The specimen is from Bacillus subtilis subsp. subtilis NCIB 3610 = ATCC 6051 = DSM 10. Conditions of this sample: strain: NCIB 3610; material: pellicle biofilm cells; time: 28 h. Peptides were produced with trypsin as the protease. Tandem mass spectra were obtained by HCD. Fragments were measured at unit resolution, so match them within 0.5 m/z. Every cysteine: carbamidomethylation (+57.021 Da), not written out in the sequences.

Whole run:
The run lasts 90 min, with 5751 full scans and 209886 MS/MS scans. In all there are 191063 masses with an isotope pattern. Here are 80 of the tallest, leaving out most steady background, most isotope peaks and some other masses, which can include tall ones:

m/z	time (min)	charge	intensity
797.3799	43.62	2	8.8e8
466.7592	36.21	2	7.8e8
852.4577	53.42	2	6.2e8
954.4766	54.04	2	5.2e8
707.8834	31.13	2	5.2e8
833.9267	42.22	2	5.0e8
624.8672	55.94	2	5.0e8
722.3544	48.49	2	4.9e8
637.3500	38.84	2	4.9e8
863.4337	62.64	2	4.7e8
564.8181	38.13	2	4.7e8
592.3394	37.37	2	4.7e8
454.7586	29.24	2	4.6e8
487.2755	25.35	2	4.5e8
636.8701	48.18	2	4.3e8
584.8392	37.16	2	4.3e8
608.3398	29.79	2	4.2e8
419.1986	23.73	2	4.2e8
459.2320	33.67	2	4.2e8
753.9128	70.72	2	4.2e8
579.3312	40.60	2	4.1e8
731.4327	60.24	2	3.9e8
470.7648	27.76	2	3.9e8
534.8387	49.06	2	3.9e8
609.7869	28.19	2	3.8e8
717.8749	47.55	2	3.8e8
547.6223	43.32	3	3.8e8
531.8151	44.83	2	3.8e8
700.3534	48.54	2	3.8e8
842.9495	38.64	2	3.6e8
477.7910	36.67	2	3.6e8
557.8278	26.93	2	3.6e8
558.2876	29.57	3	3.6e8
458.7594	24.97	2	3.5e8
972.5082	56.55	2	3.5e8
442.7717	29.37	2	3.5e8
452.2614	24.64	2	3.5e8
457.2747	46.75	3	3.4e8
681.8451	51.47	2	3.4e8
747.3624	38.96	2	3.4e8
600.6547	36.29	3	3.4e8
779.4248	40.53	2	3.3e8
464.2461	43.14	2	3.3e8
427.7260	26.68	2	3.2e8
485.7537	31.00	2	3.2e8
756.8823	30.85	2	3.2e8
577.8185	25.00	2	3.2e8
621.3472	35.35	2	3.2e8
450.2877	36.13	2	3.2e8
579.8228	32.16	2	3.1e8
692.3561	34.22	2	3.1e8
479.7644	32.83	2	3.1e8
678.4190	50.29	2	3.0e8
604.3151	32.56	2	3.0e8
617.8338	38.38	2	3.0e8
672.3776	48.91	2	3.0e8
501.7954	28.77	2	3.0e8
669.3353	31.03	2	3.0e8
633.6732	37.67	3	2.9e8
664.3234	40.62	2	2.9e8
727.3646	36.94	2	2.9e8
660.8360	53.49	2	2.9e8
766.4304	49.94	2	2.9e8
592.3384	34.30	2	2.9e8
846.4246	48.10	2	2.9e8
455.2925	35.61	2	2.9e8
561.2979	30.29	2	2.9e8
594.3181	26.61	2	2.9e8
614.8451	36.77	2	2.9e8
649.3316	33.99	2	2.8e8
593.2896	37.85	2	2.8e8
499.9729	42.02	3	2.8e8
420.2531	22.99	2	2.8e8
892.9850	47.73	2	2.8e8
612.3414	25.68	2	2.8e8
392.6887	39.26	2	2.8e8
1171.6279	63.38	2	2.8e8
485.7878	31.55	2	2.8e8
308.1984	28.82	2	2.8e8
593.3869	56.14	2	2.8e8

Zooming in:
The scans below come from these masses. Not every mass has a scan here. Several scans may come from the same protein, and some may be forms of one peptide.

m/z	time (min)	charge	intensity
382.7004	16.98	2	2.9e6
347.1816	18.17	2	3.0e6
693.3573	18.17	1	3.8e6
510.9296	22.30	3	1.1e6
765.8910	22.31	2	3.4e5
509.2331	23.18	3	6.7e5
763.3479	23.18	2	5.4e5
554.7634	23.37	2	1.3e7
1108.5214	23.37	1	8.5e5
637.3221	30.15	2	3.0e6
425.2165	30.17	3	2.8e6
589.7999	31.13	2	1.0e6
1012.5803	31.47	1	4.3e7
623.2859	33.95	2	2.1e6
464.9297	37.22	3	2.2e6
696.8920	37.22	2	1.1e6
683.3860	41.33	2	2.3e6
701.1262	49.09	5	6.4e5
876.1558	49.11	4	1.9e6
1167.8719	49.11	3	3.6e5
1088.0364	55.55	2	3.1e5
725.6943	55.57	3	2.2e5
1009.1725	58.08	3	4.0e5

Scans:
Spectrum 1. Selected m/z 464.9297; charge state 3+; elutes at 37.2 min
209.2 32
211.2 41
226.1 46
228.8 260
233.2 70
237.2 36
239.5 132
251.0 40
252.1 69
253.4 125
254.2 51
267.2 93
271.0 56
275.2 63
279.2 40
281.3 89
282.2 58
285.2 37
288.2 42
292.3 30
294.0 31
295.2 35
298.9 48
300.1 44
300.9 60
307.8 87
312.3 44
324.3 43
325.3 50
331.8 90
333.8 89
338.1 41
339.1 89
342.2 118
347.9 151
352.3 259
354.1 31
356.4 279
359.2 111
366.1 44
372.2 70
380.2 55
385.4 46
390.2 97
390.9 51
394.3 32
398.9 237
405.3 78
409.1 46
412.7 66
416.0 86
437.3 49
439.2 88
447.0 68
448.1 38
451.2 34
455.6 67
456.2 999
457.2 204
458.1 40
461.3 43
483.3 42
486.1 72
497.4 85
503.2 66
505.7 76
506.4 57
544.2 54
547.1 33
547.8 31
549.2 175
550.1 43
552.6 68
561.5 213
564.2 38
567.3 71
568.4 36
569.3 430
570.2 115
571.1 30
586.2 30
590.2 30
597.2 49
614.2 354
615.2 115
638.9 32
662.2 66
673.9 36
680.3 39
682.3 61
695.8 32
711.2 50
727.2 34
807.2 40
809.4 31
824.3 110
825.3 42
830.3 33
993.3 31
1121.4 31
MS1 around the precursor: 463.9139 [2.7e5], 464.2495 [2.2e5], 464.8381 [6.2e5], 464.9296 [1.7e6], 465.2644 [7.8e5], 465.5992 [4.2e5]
Proposed peptide: SFHNQPILPAIR (high, 99%)
From: Glycerol uptake operon antiterminator regulatory protein (glpP, P30300)
Peak annotations: 228.8 = y4^2, 288.2 = y2, 307.8 = b5^2, 342.2 = y6^2 or y3-NH3, 354.1 = b3-H2O, 356.4 = b6^2, 359.2 = y3, 372.2 = b3, 390.2 = y7^2, 439.2 = y4-NH3, 456.2 = y4, 457.2 = y4 13C, 486.1 = b4, 569.3 = y5, 570.2 = y5 13C, 597.2 = b5-NH3, 614.2 = b5, 615.2 = b5 13C, 711.2 = b6, 824.3 = b7, 825.3 = b7 13C

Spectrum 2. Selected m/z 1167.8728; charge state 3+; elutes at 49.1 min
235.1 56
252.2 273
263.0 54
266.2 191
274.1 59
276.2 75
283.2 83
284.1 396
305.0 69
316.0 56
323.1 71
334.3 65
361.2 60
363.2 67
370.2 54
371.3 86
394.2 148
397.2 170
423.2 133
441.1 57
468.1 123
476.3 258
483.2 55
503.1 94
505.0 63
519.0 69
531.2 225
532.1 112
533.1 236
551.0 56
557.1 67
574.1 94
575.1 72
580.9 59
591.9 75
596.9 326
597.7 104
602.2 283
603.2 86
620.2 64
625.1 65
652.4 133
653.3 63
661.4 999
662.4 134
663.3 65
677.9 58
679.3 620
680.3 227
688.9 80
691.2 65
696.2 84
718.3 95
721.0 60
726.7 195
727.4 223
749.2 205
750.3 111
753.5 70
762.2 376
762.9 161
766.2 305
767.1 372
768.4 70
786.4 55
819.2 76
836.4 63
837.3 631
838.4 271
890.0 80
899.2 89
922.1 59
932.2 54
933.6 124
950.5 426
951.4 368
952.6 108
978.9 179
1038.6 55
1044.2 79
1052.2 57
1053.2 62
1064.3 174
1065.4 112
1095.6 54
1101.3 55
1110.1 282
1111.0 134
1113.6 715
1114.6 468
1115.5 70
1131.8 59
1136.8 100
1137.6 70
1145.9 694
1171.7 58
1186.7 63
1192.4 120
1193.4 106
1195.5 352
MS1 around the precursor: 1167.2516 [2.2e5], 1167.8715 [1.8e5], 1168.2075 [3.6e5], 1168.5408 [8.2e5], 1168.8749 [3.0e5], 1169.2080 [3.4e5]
Proposed peptide: HNAAHAFSDLQEMAASDCFDAVYIASPNALHK (high, 99%)
From: scyllo-inositol 2-dehydrogenase (NADP(+)) IolU (iolU, O05265)
Peak annotations: 252.2 = b2, 266.2 = b5^2 or y2-H2O, 284.1 = y2, 305.0 = b3-H2O, 323.1 = b3, 394.2 = b4, 397.2 = y3, 468.1 = y4, 531.2 = b5, 596.9 = b11^2, 602.2 = b6, 603.2 = b6 13C, 661.4 = b12^2 or y6-H2O, 679.3 = y6, 680.3 = y6 13C, 726.7 = b13^2, 749.2 = b7, 750.3 = b7 13C, 762.2 = b14^2, 766.2 = y7, 836.4 = b8, 837.3 = y8, 838.4 = y8 13C, 899.2 = b17^2, 950.5 = y9, 978.9 = b18^2, 1064.3 = b10, 1065.4 = b10 13C, 1095.6 = y10-H2O, 1110.1 = b20^2, 1113.6 = y10, 1114.6 = y10 13C, 1145.9 = b21^2, 1192.4 = b11, 1193.4 = b11 13C

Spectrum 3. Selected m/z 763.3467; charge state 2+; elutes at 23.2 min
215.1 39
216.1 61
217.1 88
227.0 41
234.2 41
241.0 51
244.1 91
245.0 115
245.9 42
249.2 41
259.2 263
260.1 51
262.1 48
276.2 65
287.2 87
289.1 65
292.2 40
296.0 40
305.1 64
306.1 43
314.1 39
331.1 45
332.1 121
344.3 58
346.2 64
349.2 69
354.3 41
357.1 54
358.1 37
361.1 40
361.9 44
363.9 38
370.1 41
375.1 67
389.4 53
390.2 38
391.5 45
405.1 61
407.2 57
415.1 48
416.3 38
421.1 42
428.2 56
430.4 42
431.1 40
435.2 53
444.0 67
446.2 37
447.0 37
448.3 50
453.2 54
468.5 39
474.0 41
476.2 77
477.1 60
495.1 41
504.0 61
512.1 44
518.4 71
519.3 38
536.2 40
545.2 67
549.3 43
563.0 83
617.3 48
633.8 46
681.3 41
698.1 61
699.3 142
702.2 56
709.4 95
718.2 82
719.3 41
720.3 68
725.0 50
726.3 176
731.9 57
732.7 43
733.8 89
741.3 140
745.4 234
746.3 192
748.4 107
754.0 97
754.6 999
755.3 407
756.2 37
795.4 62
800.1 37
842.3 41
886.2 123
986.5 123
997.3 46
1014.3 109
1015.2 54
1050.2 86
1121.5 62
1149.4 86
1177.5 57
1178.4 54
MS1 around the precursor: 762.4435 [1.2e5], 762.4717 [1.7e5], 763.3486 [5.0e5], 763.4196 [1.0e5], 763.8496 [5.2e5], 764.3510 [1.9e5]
Proposed peptide: RFTASYCQYSSR (high, 99%)
From: scyllo-inositol 2-dehydrogenase (NADP(+)) IolU (iolU, O05265)
Peak annotations: 245.0 = y2-NH3, 262.1 = y2, 331.1 = y3-H2O, 332.1 = y3-NH3, 405.1 = b3, 476.2 = b4, 495.1 = y4-NH3, 512.1 = y4, 545.2 = b5-H2O, 563.0 = b5, 726.3 = b6, 754.0 = precursor-H2O^2, 755.3 = precursor-NH3^2, 800.1 = y6, 886.2 = b7, 997.3 = b8-NH3, 1014.3 = b8, 1015.2 = b8 13C, 1050.2 = y8, 1177.5 = b9

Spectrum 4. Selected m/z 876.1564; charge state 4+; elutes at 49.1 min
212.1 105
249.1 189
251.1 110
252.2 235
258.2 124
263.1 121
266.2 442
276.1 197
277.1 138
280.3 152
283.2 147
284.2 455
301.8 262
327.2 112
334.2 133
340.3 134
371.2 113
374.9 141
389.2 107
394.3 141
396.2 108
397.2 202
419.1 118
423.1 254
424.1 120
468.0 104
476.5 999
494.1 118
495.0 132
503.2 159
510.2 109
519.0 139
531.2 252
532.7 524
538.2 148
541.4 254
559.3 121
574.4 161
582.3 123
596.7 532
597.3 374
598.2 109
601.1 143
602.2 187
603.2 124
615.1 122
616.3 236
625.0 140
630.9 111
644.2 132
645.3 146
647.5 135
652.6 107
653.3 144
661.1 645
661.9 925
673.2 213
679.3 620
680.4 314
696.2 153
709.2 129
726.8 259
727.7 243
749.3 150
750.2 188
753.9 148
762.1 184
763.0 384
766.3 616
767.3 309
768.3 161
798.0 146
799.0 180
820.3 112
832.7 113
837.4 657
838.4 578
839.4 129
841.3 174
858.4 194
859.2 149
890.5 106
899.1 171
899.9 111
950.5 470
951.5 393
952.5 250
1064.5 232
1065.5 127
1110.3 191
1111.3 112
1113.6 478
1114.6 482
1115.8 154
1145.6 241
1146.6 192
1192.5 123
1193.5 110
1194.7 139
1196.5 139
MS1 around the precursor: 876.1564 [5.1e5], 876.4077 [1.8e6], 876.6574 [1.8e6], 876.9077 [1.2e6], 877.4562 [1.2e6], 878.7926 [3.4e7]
The same neutral mass as scan 2, in a different charge state and at about the same time. Shared peaks include that scan's b21^2, y2, y3, y6, y7, y8, y9 and y10.
Proposed peptide: HNAAHAFSDLQEMAASDCFDAVYIASPNALHK (high, 99%)
From: scyllo-inositol 2-dehydrogenase (NADP(+)) IolU (iolU, O05265)
Peak annotations: 266.2 = b5^2 or y2-H2O, 284.2 = y2, 301.8 = b6^2, 340.3 = y6^2, 397.2 = y3, 503.2 = a5, 531.2 = b5, 532.7 = b10^2, 582.3 = y5, 596.7 = b11^2, 602.2 = b6, 679.3 = y6, 680.4 = y6 13C, 726.8 = b13^2, 749.3 = b7, 766.3 = y7, 767.3 = y7 13C, 798.0 = b15^2, 837.4 = y8, 841.3 = b16^2, 899.1 = b17^2, 950.5 = y9, 1064.5 = b10, 1065.5 = b10 13C, 1113.6 = y10, 1145.6 = b21^2, 1192.5 = b11, 1193.5 = b11 13C

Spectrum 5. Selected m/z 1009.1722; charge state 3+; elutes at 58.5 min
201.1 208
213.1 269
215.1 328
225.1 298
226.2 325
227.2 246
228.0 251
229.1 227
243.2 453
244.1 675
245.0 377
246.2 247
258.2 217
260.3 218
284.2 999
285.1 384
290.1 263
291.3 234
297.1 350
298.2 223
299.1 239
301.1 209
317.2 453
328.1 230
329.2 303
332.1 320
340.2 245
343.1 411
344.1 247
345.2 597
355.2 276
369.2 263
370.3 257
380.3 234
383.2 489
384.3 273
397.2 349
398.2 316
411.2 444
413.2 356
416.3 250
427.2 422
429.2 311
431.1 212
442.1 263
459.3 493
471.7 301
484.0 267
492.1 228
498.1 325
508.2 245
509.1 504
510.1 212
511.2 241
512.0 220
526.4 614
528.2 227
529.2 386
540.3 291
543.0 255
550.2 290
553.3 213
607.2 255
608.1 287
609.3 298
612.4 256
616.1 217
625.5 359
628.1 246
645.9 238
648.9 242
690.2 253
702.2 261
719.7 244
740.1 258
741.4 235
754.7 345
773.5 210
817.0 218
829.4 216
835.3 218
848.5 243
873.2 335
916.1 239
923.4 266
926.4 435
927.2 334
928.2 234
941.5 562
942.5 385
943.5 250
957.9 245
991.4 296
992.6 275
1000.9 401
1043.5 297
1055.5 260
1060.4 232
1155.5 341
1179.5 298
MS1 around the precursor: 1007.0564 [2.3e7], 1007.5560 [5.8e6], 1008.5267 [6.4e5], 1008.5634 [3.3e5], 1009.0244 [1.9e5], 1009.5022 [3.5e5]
Proposed peptide: none found

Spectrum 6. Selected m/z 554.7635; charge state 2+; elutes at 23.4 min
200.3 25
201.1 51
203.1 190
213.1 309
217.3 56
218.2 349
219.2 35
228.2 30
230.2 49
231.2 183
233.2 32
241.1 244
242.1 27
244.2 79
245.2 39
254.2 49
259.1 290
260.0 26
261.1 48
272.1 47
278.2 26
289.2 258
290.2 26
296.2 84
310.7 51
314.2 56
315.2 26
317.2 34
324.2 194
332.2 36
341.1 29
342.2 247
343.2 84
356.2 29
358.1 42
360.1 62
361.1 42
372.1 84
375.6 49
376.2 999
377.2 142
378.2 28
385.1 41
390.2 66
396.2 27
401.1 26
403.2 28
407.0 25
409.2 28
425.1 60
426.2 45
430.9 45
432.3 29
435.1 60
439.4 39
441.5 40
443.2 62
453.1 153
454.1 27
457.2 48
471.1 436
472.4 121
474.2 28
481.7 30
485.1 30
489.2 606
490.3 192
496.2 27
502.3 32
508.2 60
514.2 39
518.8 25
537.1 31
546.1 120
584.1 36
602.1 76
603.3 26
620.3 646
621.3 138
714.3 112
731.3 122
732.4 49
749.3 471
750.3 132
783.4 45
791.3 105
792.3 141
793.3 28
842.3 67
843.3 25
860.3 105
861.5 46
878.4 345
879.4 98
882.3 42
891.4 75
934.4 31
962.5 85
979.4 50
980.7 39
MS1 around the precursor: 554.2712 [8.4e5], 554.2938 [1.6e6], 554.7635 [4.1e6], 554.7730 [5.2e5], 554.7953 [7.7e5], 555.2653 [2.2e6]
Proposed peptide: ETEEMISAAK (high, 99%)
From: scyllo-inositol 2-dehydrogenase (NADP(+)) IolU (iolU, O05265)
Peak annotations: 203.1 = a2, 213.1 = b2-H2O, 218.2 = y2, 231.2 = b2, 289.2 = y3, 332.2 = a3, 342.2 = b3-H2O, 360.1 = b3, 376.2 = y4, 377.2 = y4 13C, 471.1 = b4-H2O, 472.4 = y5-NH3, 489.2 = y5 or b4, 546.1 = precursor-H2O^2, 620.3 = y6 or b5, 749.3 = y7, 750.3 = y7 13C, 878.4 = y8, 879.4 = y8 13C, 891.4 = b8, 962.5 = b9

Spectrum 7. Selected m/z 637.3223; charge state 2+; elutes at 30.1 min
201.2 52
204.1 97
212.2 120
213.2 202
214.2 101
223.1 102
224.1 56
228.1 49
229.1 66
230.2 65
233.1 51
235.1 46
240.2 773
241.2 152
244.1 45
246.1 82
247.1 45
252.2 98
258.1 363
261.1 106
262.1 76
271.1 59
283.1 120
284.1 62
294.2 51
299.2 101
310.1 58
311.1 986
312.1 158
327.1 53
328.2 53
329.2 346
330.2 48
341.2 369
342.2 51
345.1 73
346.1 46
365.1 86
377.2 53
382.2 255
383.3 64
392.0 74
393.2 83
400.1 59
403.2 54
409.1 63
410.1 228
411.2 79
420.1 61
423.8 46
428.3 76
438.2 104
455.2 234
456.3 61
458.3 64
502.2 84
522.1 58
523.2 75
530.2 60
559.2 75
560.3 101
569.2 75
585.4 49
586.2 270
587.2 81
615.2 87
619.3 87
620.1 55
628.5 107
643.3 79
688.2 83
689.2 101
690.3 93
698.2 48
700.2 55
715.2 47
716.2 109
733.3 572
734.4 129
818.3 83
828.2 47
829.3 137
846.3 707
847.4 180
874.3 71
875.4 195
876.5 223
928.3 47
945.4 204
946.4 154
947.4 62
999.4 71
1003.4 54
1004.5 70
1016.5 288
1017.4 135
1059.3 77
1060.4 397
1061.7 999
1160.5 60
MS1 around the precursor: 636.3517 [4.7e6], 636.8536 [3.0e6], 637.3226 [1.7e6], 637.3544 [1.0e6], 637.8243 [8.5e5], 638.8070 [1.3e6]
Proposed peptide: EQAVLFMNHGK (high, 99%)
From: scyllo-inositol 2-dehydrogenase (NADP(+)) IolU (iolU, O05265)
Peak annotations: 204.1 = y2, 240.2 = b2-H2O, 258.1 = b2, 311.1 = b3-H2O, 329.2 = b3, 341.2 = y3, 400.1 = a4, 410.1 = b4-H2O, 428.3 = b4, 438.2 = y4-NH3, 455.2 = y4, 456.3 = y4 13C, 523.2 = b5-H2O, 569.2 = y5-NH3, 586.2 = y5, 587.2 = y5 13C, 628.5 = precursor-H2O^2, 688.2 = b6, 733.3 = y6, 734.4 = y6 13C, 829.3 = y7-NH3, 846.3 = y7, 847.4 = y7 13C, 945.4 = y8, 946.4 = y8 13C, 1016.5 = y9, 1017.4 = y9 13C

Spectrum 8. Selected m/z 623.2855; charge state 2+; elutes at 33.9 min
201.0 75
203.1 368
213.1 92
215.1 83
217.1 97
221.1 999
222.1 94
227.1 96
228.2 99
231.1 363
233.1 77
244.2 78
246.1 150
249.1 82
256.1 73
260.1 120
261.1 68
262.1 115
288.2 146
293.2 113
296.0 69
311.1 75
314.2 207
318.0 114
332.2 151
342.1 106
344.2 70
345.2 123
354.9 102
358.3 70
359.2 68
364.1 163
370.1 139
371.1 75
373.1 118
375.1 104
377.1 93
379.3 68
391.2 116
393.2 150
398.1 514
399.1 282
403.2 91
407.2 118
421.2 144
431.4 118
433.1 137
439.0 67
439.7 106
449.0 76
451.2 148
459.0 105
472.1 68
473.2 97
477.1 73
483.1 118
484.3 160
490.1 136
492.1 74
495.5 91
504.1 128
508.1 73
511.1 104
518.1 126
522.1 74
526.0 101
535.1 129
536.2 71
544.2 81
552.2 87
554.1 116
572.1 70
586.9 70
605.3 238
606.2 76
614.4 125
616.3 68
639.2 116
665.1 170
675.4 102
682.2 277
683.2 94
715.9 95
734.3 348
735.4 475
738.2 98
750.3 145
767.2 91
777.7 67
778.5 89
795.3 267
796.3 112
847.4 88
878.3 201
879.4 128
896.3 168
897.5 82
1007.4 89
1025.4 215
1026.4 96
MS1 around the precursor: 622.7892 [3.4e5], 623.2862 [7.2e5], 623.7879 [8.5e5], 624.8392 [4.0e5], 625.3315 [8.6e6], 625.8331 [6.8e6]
Proposed peptide: KYENFLTESD (high, 99%)
From: Glycerol uptake operon antiterminator regulatory protein (glpP, P30300)
Peak annotations: 203.1 = y2-H2O, 221.1 = y2, 393.2 = a3, 398.1 = b6^2, 403.2 = b3-H2O, 421.2 = b3, 451.2 = y4, 518.1 = b4-NH3, 535.1 = b4, 614.4 = precursor-H2O^2, 665.1 = b5-NH3, 682.2 = b5, 683.2 = b5 13C, 795.3 = b6, 796.3 = b6 13C, 878.3 = b7-H2O, 879.4 = b7-H2O 13C, 896.3 = b7, 897.5 = b7 13C, 1007.4 = b8-H2O, 1025.4 = b8, 1026.4 = b8 13C

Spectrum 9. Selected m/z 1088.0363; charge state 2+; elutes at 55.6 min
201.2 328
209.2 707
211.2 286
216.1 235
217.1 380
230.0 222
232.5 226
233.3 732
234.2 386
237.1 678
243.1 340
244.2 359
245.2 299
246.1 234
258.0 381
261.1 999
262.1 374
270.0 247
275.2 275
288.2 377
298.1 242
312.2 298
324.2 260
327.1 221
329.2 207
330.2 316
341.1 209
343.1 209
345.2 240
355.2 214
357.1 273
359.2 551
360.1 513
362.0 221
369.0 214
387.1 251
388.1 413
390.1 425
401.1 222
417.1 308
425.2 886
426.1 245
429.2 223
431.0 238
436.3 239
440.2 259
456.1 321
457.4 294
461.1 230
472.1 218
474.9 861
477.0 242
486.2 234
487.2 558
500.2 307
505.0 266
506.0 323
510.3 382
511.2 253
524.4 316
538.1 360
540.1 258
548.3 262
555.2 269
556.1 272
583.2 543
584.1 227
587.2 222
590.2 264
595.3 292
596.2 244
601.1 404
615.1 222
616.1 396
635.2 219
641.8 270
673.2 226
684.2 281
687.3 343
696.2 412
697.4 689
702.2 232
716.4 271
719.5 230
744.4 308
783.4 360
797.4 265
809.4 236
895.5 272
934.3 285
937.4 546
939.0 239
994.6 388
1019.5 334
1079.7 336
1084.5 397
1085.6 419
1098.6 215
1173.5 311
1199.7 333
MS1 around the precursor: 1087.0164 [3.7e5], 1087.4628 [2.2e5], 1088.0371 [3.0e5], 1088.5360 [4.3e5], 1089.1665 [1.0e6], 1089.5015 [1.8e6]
Proposed peptide: FLESAADIEDFQLTAVYSR (high, 99%)
From: scyllo-inositol 2-dehydrogenase (NADP(+)) IolU (iolU, O05265)
Peak annotations: 261.1 = b2, 262.1 = y2, 390.1 = b3, 425.2 = y3, 426.1 = y3 13C, 477.0 = b4, 524.4 = y4, 548.3 = b5, 595.3 = y5, 696.2 = y6, 809.4 = y7, 937.4 = y8, 1084.5 = y9, 1199.7 = y10

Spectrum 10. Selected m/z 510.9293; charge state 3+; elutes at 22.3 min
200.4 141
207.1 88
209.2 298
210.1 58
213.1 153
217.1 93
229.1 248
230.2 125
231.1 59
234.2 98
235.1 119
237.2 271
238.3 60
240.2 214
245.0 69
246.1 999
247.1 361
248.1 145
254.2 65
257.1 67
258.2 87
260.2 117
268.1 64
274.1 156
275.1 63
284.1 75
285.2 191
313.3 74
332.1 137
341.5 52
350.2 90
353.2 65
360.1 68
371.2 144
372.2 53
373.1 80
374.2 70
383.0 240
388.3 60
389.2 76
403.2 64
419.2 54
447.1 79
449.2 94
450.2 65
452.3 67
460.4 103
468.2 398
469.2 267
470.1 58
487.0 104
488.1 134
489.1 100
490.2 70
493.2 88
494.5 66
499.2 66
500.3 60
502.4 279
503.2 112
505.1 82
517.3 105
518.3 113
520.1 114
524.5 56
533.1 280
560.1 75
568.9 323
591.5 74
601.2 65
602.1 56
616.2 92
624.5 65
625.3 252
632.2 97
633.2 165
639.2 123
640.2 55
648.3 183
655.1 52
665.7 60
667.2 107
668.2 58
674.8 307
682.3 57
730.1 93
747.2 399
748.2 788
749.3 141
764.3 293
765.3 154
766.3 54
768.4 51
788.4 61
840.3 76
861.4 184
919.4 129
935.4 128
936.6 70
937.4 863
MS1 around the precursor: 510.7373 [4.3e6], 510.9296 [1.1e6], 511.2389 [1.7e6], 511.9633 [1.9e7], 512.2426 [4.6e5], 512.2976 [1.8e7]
Proposed peptide: HVLCEKPFASNTK (high, 99%)
From: scyllo-inositol 2-dehydrogenase (NADP(+)) IolU (iolU, O05265)
Peak annotations: 209.2 = a2, 237.2 = b2, 350.2 = b3, 383.0 = y7^2, 449.2 = y4, 505.1 = precursor-H2O^3, 520.1 = y5, 591.5 = y10^2, 639.2 = b5, 640.2 = b5 13C, 667.2 = y6, 668.2 = y6 13C, 764.3 = y7, 765.3 = y7 13C

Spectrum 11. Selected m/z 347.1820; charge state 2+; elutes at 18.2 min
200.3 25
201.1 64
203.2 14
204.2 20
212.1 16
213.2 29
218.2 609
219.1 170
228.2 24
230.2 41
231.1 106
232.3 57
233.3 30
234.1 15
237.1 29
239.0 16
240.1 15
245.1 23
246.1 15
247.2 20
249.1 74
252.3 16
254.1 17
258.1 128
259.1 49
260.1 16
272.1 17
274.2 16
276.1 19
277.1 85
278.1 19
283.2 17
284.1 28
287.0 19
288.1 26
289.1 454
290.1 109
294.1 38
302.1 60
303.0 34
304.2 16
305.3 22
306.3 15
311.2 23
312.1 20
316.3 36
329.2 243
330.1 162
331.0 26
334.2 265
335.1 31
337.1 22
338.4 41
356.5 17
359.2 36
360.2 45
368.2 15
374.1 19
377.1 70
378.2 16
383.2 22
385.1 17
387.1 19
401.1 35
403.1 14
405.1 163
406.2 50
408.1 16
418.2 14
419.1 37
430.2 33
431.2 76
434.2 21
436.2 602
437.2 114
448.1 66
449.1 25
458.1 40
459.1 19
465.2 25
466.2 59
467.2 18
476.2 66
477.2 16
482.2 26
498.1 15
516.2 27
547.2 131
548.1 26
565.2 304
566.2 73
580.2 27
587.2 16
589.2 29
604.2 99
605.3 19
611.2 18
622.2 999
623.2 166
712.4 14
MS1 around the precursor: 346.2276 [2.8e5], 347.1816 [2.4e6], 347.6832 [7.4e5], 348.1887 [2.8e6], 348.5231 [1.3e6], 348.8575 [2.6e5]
Proposed peptide: AGEFAAK (high, 99%)
From: scyllo-inositol 2-dehydrogenase (NADP(+)) IolU (iolU, O05265)
Peak annotations: 201.1 = y2-NH3, 218.2 = y2, 258.1 = b3, 289.1 = y3, 405.1 = b4, 406.2 = b4 13C, 419.1 = y4-NH3, 436.2 = y4, 437.2 = y4 13C, 458.1 = b5-H2O, 476.2 = b5, 477.2 = b5 13C, 547.2 = b6, 565.2 = y5, 566.2 = y5 13C, 604.2 = y6-H2O, 605.3 = y6-H2O 13C, 622.2 = y6, 623.2 = y6 13C

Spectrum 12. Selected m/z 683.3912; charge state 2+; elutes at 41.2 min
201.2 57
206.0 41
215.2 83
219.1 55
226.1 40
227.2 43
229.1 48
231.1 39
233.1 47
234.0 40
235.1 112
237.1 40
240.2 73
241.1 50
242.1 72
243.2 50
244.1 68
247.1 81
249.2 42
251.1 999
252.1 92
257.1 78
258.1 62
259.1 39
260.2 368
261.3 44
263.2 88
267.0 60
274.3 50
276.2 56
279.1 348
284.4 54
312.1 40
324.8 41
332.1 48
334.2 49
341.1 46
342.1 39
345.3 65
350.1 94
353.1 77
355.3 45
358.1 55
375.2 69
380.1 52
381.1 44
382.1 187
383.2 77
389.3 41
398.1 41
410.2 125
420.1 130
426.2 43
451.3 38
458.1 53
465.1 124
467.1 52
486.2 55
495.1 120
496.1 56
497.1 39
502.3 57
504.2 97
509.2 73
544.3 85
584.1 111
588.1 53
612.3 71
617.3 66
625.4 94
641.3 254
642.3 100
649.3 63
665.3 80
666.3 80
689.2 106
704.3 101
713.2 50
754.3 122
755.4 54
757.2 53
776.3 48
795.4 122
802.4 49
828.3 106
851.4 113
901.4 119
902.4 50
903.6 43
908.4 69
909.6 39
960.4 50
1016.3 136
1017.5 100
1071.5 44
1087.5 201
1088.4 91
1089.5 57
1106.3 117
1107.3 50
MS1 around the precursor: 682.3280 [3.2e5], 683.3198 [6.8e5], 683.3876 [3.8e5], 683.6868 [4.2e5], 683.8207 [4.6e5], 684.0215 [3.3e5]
Proposed peptide: LSEQLGIELHVK (very low, 15%); else IHVLADETLGGIK (very low, 15%); else something unlisted (medium, 70%)
Different peptides fit this precursor.
From: Threonine synthase (thrC, P04990), if the peptide is right
Peak annotations (top candidate): 201.2 = b2, 229.1 = y2-NH3, 312.1 = b3-H2O, 458.1 = b4, 625.4 = y5, 795.4 = y7

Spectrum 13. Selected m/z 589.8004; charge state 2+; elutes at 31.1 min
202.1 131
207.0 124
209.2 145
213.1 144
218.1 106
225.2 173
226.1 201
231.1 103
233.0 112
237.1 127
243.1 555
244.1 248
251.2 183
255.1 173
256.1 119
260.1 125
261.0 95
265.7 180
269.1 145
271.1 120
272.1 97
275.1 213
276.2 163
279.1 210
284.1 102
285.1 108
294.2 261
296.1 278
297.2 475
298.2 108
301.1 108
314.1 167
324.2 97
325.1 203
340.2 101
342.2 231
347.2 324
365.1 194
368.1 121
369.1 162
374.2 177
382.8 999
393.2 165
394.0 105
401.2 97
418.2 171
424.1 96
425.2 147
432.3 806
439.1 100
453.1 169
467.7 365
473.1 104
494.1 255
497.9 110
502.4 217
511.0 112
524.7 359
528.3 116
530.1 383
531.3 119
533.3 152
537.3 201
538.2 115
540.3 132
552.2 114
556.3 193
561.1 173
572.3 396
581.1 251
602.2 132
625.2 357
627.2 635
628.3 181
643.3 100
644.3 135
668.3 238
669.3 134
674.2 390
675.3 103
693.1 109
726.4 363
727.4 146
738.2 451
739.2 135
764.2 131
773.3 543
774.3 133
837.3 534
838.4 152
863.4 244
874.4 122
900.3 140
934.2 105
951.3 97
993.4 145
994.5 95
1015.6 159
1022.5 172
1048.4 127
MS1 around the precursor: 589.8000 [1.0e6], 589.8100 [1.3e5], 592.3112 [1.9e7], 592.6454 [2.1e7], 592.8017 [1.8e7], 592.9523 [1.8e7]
Proposed peptide: ANGVVLMEAM[+15.9949]K (high, 98%)
From: scyllo-inositol 2-dehydrogenase (NADP(+)) IolU (iolU, O05265)
Peak annotations: 226.1 = b3-NH3, 243.1 = b3, 294.2 = y2, 314.1 = a4, 324.2 = b4-H2O, 325.1 = b4-NH3, 342.2 = b4, 347.2 = y3-H2O, 365.1 = y3, 424.1 = b5-NH3, 494.1 = y4, 537.3 = b6-NH3, 625.2 = y5, 668.3 = b7-NH3, 669.3 = b7-NH3 13C, 738.2 = y6, 739.2 = y6 13C, 837.3 = y7, 838.4 = y7 13C, 993.4 = y9, 994.5 = y9 13C

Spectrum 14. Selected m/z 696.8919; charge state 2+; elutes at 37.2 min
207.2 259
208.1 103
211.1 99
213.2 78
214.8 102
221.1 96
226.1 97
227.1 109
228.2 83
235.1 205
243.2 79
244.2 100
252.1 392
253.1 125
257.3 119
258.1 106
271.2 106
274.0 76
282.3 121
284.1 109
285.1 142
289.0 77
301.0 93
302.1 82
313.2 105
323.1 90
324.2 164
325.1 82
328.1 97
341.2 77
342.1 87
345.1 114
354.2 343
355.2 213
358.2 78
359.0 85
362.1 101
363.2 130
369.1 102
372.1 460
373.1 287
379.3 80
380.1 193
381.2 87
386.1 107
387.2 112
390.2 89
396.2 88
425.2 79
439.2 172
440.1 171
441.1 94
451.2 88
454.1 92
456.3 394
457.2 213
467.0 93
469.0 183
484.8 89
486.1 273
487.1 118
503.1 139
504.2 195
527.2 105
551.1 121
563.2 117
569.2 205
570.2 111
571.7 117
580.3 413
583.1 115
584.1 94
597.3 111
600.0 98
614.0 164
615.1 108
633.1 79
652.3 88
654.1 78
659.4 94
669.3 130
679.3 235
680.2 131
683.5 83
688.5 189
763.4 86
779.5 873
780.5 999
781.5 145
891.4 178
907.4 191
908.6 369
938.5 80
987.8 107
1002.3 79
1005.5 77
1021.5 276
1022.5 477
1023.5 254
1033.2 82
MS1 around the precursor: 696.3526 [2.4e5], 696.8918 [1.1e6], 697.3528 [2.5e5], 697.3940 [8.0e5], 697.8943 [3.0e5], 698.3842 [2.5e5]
Same neutral mass as scan 1, in a different charge state and at about the same time. Shared peaks include scan 1's b3, b4 and y4.
Proposed peptide: SFHNQPILPAIR (high, 99%)
From: Glycerol uptake operon antiterminator regulatory protein (glpP, P30300)
Peak annotations: 235.1 = b2, 341.2 = y3-H2O, 354.2 = b3-H2O, 372.1 = b3, 439.2 = y4-NH3, 456.3 = y4, 486.1 = b4, 487.1 = b4 13C, 580.3 = y10^2, 779.5 = y7, 907.4 = y8, 1021.5 = y9

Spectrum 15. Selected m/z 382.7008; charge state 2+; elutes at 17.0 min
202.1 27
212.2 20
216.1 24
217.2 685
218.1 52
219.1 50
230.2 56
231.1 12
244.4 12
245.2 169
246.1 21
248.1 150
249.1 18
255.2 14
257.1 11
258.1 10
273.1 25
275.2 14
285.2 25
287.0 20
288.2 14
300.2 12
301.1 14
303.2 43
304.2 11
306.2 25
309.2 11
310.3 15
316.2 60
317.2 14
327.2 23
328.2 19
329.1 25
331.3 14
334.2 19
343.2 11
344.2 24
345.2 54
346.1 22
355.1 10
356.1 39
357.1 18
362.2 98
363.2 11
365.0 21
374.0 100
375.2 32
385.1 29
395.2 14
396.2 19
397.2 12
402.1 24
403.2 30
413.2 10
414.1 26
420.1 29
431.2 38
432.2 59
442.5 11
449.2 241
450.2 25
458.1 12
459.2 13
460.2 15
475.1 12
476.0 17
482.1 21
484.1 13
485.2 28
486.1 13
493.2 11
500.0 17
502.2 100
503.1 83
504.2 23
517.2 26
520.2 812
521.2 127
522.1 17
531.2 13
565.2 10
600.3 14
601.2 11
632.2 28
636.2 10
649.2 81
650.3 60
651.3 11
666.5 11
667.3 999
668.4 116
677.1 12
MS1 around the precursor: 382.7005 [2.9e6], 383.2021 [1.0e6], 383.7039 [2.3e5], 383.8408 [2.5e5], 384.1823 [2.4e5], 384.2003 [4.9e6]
Compared with scan 10, this peptide measures about 766.38 Da lighter. Recurring here: that scan's y4, y5 and y6.
Proposed peptide: PFASNTK (high, 99%)
From: scyllo-inositol 2-dehydrogenase (NADP(+)) IolU (iolU, O05265)
Peak annotations: 217.2 = a2, 230.2 = y2-H2O, 245.2 = b2, 248.1 = y2, 316.2 = b3, 344.2 = y3-H2O, 345.2 = y3-NH3, 362.2 = y3, 363.2 = y3 13C, 374.0 = precursor-H2O^2, 385.1 = b4-H2O, 403.2 = b4, 431.2 = y4-H2O, 432.2 = y4-NH3, 449.2 = y4, 450.2 = y4 13C, 502.2 = y5-H2O, 517.2 = b5, 520.2 = y5, 521.2 = y5 13C, 649.2 = y6-H2O, 667.3 = y6, 668.4 = y6 13C

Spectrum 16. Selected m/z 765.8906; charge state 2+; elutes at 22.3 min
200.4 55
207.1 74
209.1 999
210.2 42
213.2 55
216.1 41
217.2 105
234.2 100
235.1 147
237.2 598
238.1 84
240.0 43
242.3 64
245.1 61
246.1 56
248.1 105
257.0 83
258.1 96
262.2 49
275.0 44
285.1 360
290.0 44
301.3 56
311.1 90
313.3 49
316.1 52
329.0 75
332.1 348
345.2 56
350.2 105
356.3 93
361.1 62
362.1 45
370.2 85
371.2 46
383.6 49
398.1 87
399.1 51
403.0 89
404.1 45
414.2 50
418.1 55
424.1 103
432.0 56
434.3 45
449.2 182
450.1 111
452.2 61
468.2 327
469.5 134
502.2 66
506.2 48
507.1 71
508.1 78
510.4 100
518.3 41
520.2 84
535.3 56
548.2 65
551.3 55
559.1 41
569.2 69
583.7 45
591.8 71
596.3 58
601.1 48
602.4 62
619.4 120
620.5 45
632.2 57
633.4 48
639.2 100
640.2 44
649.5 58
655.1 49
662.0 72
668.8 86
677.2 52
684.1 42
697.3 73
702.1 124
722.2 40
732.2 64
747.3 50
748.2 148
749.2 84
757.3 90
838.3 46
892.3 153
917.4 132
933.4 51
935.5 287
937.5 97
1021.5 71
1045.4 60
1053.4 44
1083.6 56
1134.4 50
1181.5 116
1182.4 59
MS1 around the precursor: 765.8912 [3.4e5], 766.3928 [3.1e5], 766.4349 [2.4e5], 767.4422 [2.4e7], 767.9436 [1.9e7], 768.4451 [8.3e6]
Same neutral mass as scan 10, at another charge and at about the same time. The peaks in common include that scan's b2, b3, b5, y4 and y5.
Proposed peptide: HVLCEKPFASNTK (high, 99%)
From: scyllo-inositol 2-dehydrogenase (NADP(+)) IolU (iolU, O05265)
Peak annotations: 209.1 = a2, 237.2 = b2, 248.1 = y2, 332.1 = b3-H2O, 345.2 = y3-NH3, 350.2 = b3, 449.2 = y4, 520.2 = y5, 639.2 = b5, 640.2 = b5 13C, 1021.5 = y9, 1181.5 = y10, 1182.4 = y10 13C

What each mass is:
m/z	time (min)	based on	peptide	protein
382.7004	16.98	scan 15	PFASNTK	iolU
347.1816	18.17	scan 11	AGEFAAK	iolU
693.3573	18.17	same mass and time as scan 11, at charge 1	AGEFAAK	iolU
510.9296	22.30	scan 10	HVLCEKPFASNTK	iolU
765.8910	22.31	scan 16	HVLCEKPFASNTK	iolU
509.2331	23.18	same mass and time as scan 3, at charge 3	RFTASYCQYSSR	iolU
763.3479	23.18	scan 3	RFTASYCQYSSR	iolU
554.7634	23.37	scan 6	ETEEMISAAK	iolU
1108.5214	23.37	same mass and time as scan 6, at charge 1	ETEEMISAAK	iolU
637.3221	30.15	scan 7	EQAVLFMNHGK	iolU
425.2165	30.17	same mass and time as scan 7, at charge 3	EQAVLFMNHGK	iolU
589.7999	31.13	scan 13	ANGVVLMEAM[+15.9949]K	iolU
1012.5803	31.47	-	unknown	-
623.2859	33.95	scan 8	KYENFLTESD	glpP
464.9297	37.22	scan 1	SFHNQPILPAIR	glpP
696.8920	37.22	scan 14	SFHNQPILPAIR	glpP
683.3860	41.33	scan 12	LSEQLGIELHVK (only a guess)	thrC, if the peptide is right
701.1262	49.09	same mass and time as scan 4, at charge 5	HNAAHAFSDLQEMAASDCFDAVYIASPNALHK	iolU
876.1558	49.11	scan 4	HNAAHAFSDLQEMAASDCFDAVYIASPNALHK	iolU
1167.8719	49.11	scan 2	HNAAHAFSDLQEMAASDCFDAVYIASPNALHK	iolU
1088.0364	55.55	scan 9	FLESAADIEDFQLTAVYSR	iolU
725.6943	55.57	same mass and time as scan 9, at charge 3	FLESAADIEDFQLTAVYSR	iolU
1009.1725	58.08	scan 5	unknown	-

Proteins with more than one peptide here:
- Scans 1, 8 and 14: 2 peptides of Glycerol uptake operon antiterminator regulatory protein (glpP, P30300). These scans cover residues 3-14 and 183-192 of its 192 residues.
- Scans 2, 3, 4, 6, 7, 9, 10, 11, 13, 15 and 16: 9 peptides of scyllo-inositol 2-dehydrogenase (NADP(+)) IolU (iolU, O05265). These scans cover residues 16-34, 39-122 and 144-155 of its 328 residues.